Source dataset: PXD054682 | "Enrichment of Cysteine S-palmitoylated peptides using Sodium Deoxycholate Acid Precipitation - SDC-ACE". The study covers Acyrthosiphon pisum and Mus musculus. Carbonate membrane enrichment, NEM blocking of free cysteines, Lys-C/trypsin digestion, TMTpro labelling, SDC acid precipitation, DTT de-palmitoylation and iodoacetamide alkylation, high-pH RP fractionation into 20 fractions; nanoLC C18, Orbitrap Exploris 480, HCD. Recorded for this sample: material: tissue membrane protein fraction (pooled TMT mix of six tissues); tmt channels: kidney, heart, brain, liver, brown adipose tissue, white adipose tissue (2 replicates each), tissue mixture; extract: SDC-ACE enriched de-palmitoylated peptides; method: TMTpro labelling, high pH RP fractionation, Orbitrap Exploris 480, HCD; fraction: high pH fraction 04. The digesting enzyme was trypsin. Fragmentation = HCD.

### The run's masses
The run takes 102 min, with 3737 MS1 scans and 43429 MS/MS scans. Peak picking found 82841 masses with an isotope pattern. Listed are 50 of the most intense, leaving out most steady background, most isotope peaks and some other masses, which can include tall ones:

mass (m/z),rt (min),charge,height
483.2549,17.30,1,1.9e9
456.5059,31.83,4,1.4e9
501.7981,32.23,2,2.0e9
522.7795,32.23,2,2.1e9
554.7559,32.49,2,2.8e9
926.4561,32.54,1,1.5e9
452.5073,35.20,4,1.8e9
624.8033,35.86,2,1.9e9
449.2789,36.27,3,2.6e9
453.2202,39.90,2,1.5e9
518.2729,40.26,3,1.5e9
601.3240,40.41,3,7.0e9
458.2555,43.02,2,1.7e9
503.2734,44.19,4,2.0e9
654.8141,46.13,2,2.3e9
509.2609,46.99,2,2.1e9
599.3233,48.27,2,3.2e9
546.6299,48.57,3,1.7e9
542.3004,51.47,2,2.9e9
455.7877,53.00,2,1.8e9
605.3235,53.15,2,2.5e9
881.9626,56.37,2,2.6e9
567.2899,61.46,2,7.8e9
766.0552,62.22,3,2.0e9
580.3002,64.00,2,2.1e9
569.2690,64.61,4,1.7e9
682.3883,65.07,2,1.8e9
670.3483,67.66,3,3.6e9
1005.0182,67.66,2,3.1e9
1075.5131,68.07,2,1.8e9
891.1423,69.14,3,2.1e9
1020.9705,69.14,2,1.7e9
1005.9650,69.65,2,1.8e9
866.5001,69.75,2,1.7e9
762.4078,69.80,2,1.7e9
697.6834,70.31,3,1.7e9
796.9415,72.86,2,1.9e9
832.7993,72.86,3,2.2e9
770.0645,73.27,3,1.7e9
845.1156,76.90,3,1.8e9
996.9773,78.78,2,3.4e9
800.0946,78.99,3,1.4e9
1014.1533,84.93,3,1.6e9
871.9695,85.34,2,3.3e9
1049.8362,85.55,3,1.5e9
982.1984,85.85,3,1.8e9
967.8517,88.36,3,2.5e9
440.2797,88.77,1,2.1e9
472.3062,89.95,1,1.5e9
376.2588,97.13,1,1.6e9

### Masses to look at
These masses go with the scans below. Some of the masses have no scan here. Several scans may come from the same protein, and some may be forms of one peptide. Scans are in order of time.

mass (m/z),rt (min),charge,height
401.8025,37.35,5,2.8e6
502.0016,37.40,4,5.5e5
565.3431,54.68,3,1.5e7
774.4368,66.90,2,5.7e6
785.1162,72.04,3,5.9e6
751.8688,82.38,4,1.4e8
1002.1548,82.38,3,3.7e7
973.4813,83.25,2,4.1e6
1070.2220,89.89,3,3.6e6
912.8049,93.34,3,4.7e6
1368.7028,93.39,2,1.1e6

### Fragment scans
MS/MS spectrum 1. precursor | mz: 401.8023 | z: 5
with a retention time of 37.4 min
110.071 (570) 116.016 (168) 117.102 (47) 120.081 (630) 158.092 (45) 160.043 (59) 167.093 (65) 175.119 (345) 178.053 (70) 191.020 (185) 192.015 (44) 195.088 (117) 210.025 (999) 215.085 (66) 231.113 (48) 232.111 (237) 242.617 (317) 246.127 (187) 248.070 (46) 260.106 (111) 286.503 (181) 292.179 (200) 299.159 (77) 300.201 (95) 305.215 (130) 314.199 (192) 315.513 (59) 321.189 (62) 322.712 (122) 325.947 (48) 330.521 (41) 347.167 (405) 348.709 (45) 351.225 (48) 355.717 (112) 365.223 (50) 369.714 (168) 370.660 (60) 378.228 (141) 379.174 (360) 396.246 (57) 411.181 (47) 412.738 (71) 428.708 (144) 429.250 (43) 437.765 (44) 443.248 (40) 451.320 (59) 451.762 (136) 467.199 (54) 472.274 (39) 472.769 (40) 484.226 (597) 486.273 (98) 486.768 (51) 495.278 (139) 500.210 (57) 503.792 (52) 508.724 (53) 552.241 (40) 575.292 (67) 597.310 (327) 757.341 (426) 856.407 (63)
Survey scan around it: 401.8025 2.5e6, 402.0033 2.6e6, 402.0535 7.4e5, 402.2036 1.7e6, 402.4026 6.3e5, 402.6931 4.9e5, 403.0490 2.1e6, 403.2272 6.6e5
Interpretation: K(tmtpro)GHQFSC(cam)VC(cam)LHGDR
Posterior probability: 90%
Runners-up: (tmtpro)-KGHQFSC(cam)VC(cam)LHGDR (prob. 10%)
Source protein: ATP-dependent RNA helicase DDX1 (Ddx1, Q91VR5)
Peak labels (first sequence): 175.119 -> y1; 347.167 -> y3; 484.226 -> y4; 242.617 -> y4(2+); 597.310 -> y5; 299.159 -> y5(2+); 757.341 -> y6; 379.174 -> y6(2+); 856.407 -> y7; 428.708 -> y7(2+); 508.724 -> y8(2+); 552.241 -> y9(2+); 314.199 -> b3(2+); 378.228 -> b4(2+); 451.762 -> b5(2+); 495.278 -> b6(2+); 330.521 -> b6(3+); 575.292 -> b7(2+); 158.092 -> y1-NH3; 467.199 -> y4-NH3; 370.660 -> y6-NH3(2+); 500.210 -> y8-NH3(2+); 369.714 -> b4-NH3(2+); 443.248 -> b5-NH3(2+); 486.273 -> b6-H2O(2+); 486.768 -> b6-NH3(2+); 167.093 -> GH-CO internal; 195.088 -> GH internal; 232.111 -> C(cam)V-CO internal; 248.070 -> SC(cam) internal; 260.106 -> C(cam)V internal; 411.181 -> C(cam)LH internal; 110.071 -> immonium H; 120.081 -> immonium F; 305.215 -> intact tag

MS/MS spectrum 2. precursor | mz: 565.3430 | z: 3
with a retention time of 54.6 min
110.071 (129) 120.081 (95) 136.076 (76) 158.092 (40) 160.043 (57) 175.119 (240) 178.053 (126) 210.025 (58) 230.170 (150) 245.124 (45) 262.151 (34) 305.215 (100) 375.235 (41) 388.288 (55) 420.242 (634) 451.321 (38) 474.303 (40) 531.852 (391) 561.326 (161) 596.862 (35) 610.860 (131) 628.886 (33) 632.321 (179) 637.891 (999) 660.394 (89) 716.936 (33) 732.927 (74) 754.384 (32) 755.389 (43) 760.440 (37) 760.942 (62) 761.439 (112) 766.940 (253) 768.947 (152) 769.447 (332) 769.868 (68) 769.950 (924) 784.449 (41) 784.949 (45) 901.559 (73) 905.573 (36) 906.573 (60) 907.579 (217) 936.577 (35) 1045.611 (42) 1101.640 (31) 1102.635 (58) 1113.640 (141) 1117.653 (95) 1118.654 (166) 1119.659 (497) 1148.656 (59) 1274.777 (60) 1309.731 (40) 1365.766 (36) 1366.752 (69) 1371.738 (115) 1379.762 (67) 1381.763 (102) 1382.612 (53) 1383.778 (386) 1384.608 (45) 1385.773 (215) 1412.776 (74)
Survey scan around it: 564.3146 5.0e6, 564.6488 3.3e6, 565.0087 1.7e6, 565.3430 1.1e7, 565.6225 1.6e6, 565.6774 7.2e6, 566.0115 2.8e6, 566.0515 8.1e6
Interpretation: (tmtpro)-DPDGK(tmtpro)VVLSR
Posterior probability: 99%
Source protein: Transmembrane emp24 domain-containing protein 4 (Tmed4, Q8R1V4)
Peak labels: 175.119 -> y1; 262.151 -> y2; 375.235 -> y3; 474.303 -> y4; 531.852 -> y7(2+); 1274.777 -> y9; 637.891 -> y9(2+); 420.242 -> b1; 632.321 -> b3; 561.326 -> b5(2+); 610.860 -> b6(2+); 660.394 -> b7(2+); 716.936 -> b8(2+); 158.092 -> y1-NH3; 245.124 -> y2-NH3; 628.886 -> y9-H2O(2+); 305.215 -> intact tag

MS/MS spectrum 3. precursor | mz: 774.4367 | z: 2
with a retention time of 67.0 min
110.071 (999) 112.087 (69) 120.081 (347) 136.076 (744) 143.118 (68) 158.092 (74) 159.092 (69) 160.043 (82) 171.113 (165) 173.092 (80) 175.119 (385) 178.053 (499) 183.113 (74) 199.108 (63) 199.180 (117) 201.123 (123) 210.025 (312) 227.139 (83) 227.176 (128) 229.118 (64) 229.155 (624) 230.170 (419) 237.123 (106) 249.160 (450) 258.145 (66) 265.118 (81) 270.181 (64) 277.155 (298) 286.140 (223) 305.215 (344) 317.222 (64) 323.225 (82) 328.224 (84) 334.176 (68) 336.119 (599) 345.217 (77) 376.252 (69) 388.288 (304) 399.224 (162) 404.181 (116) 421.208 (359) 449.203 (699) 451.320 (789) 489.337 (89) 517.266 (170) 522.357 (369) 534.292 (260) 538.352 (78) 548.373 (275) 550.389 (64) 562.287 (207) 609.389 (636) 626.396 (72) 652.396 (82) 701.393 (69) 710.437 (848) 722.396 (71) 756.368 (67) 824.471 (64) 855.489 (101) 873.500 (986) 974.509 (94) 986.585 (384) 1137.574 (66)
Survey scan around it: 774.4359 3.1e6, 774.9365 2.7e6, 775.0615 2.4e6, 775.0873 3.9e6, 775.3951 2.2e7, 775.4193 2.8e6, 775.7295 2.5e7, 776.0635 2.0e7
Interpretation: IYGDIIYTSAK(tmtpro)
Posterior probability: 99%
Source protein: Succinate-semialdehyde dehydrogenase, mitochondrial (Aldh5a1, Q8BWF0)
Peak labels: 451.320 -> y1; 522.357 -> y2; 609.389 -> y3; 710.437 -> y4; 873.500 -> y5; 986.585 -> y6; 277.155 -> b2; 334.176 -> b3; 449.203 -> b4; 562.287 -> b5; 855.489 -> y5-H2O; 249.160 -> a2; 421.208 -> a4; 534.292 -> a5; 199.180 -> II-CO internal; 201.123 -> DI-CO internal; 227.176 -> II internal; 229.118 -> DI internal; 237.123 -> YT-CO internal; 265.118 -> YT internal; 286.140 -> GDI internal; 336.119 -> YGD internal; 399.224 -> GDII internal; 136.076 -> immonium Y; 305.215 -> intact tag

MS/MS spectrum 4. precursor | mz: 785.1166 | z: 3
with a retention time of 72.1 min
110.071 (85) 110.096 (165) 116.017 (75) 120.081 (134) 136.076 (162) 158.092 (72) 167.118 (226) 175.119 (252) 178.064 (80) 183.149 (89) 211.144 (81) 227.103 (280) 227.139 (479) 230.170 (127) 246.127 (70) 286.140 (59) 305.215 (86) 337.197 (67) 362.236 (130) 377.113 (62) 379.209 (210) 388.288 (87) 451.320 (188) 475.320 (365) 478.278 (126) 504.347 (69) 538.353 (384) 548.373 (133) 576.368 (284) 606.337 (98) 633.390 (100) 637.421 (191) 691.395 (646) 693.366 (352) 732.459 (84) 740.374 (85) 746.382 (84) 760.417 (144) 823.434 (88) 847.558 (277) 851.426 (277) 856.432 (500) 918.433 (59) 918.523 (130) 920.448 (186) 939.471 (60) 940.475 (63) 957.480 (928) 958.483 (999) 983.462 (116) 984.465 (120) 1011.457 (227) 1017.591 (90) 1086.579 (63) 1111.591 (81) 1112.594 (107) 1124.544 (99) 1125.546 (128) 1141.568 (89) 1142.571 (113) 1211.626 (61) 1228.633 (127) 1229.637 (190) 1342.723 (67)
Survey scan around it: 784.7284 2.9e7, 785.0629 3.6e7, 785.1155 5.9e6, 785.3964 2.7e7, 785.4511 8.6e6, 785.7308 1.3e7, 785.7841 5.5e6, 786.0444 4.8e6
Interpretation: AK(tmtpro)EVGEVLC(cam)TDPLVSK(tmtpro)
Posterior probability: 90%
Source protein: Succinate-semialdehyde dehydrogenase, mitochondrial (Aldh5a1, Q8BWF0)
Peak labels: 451.320 -> y1; 538.353 -> y2; 637.421 -> y3; 847.558 -> y5; 504.347 -> b2; 633.390 -> b3; 732.459 -> b4; 918.523 -> b6; 1017.591 -> b7; 305.215 -> intact tag

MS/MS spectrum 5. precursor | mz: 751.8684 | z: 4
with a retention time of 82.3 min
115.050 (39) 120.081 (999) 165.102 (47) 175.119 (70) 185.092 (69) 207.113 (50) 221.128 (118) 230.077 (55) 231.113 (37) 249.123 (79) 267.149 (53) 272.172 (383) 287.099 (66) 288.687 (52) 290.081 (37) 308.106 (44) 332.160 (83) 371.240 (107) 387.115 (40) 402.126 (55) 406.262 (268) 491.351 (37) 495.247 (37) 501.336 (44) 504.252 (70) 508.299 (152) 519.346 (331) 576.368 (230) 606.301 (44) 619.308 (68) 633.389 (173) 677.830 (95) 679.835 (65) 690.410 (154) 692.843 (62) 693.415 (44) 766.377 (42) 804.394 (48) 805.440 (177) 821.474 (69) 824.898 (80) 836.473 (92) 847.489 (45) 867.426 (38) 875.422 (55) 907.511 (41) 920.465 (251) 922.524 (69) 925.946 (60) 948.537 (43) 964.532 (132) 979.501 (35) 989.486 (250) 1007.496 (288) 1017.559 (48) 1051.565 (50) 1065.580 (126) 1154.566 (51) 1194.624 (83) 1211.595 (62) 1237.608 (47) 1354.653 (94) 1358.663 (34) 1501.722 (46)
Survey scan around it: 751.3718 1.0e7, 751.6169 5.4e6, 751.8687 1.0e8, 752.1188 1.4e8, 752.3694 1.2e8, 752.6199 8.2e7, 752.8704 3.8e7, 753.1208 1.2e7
Interpretation: (tmtpro)-SGR(me2)GGNFGFGDSRGGGGNFGPGPGSNFR
Posterior probability: 30%
Runners-up: (tmtpro)-PVDPHSRMQSTYSYGMRGGAYSPR (prob. 10%)
Source protein: Heterogeneous nuclear ribonucleoproteins A2/B1 (Hnrnpa2b1, O88569), if the peptide is right
Peak labels (first sequence): 175.119 -> y1; 633.389 -> b3; 690.410 -> b4; 1065.580 -> b8; 692.843 -> b11(2+); 619.308 -> b17(3+); 1194.624 -> b9-H2O; 120.081 -> immonium F

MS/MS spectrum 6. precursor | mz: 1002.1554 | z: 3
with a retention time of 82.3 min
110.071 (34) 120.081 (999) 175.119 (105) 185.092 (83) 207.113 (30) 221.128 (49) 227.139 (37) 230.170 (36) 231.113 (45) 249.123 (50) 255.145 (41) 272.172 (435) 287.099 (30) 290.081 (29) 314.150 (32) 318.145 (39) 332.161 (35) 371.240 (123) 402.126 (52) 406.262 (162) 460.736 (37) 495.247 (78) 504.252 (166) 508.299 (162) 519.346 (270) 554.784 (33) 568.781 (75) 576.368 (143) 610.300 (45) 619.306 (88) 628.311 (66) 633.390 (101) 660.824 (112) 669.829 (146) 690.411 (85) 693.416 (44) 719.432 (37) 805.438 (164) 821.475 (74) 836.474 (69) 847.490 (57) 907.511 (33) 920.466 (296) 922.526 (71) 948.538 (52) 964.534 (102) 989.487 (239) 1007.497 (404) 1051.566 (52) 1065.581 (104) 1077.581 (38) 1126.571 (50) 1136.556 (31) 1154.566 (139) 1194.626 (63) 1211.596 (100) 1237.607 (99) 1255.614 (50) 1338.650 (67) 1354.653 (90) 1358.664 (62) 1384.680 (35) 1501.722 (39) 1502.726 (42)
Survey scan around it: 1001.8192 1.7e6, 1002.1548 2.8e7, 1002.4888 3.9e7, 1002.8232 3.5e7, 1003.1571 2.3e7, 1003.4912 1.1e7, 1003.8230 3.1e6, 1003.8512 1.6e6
Interpretation: (tmtpro)-SGR(me2)GGNFGFGDSRGGGGNFGPGPGSNFR
Posterior probability: 35%
Source protein: Heterogeneous nuclear ribonucleoproteins A2/B1 (Hnrnpa2b1, O88569), if the peptide is right
Peak labels: 175.119 -> y1; 633.390 -> b3; 690.411 -> b4; 1065.581 -> b8; 1384.680 -> b11; 1194.626 -> b9-H2O; 120.081 -> immonium F

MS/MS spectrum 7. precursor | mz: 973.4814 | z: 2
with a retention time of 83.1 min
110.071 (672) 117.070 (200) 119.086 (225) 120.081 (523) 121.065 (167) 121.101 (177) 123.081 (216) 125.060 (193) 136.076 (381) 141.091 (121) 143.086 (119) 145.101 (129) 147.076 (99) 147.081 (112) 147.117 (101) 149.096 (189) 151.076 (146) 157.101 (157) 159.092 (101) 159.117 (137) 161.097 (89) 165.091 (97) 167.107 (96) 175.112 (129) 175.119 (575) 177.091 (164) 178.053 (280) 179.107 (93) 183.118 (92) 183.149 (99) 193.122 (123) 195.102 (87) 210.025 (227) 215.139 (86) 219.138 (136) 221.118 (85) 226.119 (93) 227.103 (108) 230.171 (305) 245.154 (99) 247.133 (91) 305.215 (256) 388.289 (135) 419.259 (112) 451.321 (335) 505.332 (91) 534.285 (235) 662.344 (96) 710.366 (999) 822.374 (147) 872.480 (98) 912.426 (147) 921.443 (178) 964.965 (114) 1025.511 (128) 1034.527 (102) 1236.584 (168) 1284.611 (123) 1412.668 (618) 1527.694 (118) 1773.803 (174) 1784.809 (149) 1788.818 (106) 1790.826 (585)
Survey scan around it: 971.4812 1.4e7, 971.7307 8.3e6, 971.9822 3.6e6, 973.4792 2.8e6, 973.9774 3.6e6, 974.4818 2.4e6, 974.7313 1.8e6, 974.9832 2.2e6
Interpretation: (tmtpro)-NDGAC(cam)VISDFGLSMR
Posterior probability: 99%
Source protein: Bone morphogenetic protein receptor type-2 (Bmpr2, O35607)
Peak labels: 175.119 -> y1; 710.366 -> y6; 912.426 -> y8; 1025.511 -> y9; 1284.611 -> y11; 1412.668 -> y13; 1527.694 -> y14; 419.259 -> b1; 534.285 -> b2; 662.344 -> b4; 822.374 -> b5; 921.443 -> b6; 1034.527 -> b7; 1236.584 -> b9; 964.965 -> precursor-NH3(2+); 120.081 -> immonium F; 305.215 -> intact tag

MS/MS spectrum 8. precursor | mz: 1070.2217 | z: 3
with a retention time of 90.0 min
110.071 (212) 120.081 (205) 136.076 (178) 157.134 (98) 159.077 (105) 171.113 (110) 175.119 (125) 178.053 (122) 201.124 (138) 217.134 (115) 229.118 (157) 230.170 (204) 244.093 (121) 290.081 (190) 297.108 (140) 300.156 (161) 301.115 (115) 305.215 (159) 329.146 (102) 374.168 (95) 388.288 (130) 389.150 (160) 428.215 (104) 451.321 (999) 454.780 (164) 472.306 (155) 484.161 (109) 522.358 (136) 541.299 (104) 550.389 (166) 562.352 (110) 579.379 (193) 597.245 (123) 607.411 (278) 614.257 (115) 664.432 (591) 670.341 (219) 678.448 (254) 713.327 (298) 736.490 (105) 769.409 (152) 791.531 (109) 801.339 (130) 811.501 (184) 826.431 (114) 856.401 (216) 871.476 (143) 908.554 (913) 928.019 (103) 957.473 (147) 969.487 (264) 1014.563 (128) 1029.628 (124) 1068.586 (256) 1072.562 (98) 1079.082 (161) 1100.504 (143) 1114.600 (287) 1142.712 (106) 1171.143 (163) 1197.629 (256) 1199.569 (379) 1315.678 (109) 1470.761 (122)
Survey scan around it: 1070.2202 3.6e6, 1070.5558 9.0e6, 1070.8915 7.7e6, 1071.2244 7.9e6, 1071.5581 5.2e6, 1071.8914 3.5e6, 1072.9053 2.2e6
Interpretation: VAEQLEVGMVGVNEGLISSVEC(cam)PFGGVK(tmtpro)
Posterior probability: 99%
Source protein: Succinate-semialdehyde dehydrogenase, mitochondrial (Aldh5a1, Q8BWF0)
Peak labels: 451.321 -> y1; 550.389 -> y2; 607.411 -> y3; 664.432 -> y4; 811.501 -> y5; 908.554 -> y6; 454.780 -> y6(2+); 1068.586 -> y7; 1197.629 -> y8; 1470.761 -> y11; 171.113 -> b2; 300.156 -> b3; 428.215 -> b4; 541.299 -> b5; 670.341 -> b6; 769.409 -> b7; 826.431 -> b8; 957.473 -> b9; 201.124 -> IS internal; 229.118 -> EV internal; 244.093 -> NE internal; 290.081 -> EC(cam) internal; 301.115 -> NEG internal; 329.146 -> AEQ internal; 389.150 -> VEC(cam) internal; 120.081 -> immonium F; 305.215 -> intact tag

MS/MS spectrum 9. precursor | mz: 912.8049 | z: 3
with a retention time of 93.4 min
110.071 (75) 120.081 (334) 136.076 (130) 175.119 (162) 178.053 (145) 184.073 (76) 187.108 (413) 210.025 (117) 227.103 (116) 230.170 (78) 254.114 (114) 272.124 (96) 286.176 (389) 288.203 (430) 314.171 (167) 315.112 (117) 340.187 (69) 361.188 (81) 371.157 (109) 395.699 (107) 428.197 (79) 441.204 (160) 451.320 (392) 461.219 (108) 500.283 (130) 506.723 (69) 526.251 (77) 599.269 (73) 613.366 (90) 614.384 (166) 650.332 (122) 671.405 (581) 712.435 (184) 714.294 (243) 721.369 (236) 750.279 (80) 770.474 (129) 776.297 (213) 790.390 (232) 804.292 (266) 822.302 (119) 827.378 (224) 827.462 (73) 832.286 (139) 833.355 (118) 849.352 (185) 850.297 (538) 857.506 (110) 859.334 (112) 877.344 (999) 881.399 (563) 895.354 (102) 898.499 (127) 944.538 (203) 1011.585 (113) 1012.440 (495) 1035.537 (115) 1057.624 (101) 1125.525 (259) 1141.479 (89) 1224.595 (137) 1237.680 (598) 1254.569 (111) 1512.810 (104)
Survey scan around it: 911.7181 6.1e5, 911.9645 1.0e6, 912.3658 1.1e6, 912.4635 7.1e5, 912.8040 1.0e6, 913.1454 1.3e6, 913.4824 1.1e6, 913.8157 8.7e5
Interpretation: (tmtpro)-ESEAC(cam)MLVFQPELADVLPDLR
Posterior probability: 99%
Source protein: Protein mono-ADP-ribosyltransferase PARP4 (Parp4, E9PYK3)
Peak labels: 175.119 -> y1; 288.203 -> y2; 500.283 -> y4; 613.366 -> y5; 712.435 -> y6; 827.462 -> y7; 898.499 -> y8; 1011.585 -> y9; 1237.680 -> y11; 1512.810 -> y13; 650.332 -> b3; 721.369 -> b4; 881.399 -> b5; 1012.440 -> b6; 1125.525 -> b7; 1224.595 -> b8; 314.171 -> ELA internal; 340.187 -> PEL internal; 526.251 -> PELAD internal; 120.081 -> immonium F

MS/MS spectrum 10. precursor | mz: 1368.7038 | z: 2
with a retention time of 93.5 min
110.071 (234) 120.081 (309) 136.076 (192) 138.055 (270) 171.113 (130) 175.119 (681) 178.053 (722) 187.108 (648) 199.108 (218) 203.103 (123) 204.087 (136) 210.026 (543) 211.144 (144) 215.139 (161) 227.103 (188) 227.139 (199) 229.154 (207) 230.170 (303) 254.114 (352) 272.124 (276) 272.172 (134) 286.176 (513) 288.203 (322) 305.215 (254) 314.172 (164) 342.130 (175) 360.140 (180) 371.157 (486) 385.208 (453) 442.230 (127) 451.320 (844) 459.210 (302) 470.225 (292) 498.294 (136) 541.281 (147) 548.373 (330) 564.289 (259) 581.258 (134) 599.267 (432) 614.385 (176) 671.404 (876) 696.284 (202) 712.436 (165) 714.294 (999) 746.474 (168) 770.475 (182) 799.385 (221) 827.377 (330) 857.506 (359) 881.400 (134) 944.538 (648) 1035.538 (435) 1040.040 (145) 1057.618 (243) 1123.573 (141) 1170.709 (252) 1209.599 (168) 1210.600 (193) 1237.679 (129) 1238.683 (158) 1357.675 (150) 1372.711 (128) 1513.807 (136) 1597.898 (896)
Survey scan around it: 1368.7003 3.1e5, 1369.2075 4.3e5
The same neutral mass as scan 9, at another charge and at about the same time. Shared peaks include scan 9's b5, y1, y2, y6 and y11.
Interpretation: (tmtpro)-ESEAC(cam)MLVFQPELADVLPDLR
Posterior probability: 90%
Source protein: Protein mono-ADP-ribosyltransferase PARP4 (Parp4, E9PYK3)
Peak labels: 175.119 -> y1; 288.203 -> y2; 712.436 -> y6; 1237.679 -> y11; 881.400 -> b5; 120.081 -> immonium F; 305.215 -> intact tag; 1238.683 -> y11 isotope

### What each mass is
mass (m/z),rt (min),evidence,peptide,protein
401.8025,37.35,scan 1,K(tmtpro)GHQFSC(cam)VC(cam)LHGDR (site uncertain),Ddx1
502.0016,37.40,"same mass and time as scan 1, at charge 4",K(tmtpro)GHQFSC(cam)VC(cam)LHGDR (site uncertain),Ddx1
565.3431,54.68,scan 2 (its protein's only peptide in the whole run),(tmtpro)-DPDGK(tmtpro)VVLSR,Tmed4 (rests on one peptide)
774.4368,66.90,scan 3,IYGDIIYTSAK(tmtpro),Aldh5a1
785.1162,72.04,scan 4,AK(tmtpro)EVGEVLC(cam)TDPLVSK(tmtpro),Aldh5a1
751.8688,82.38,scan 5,(tmtpro)-SGR(me2)GGNFGFGDSRGGGGNFGPGPGSNFR (only a guess),"Hnrnpa2b1, if the peptide is right"
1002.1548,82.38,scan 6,(tmtpro)-SGR(me2)GGNFGFGDSRGGGGNFGPGPGSNFR (only a guess),"Hnrnpa2b1, if the peptide is right"
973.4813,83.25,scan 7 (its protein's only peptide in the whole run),(tmtpro)-NDGAC(cam)VISDFGLSMR,Bmpr2 (rests on one peptide)
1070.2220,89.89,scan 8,VAEQLEVGMVGVNEGLISSVEC(cam)PFGGVK(tmtpro),Aldh5a1
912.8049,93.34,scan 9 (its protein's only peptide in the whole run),(tmtpro)-ESEAC(cam)MLVFQPELADVLPDLR,Parp4 (rests on one peptide)
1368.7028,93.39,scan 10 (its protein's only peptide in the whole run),(tmtpro)-ESEAC(cam)MLVFQPELADVLPDLR,Parp4 (rests on one peptide)

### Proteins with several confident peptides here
- Scans 3, 4 and 8: 3 peptides of Succinate-semialdehyde dehydrogenase, mitochondrial (Aldh5a1, Q8BWF0). These scans cover residues 162-172, 252-267 and 469-496 of its 523 residues.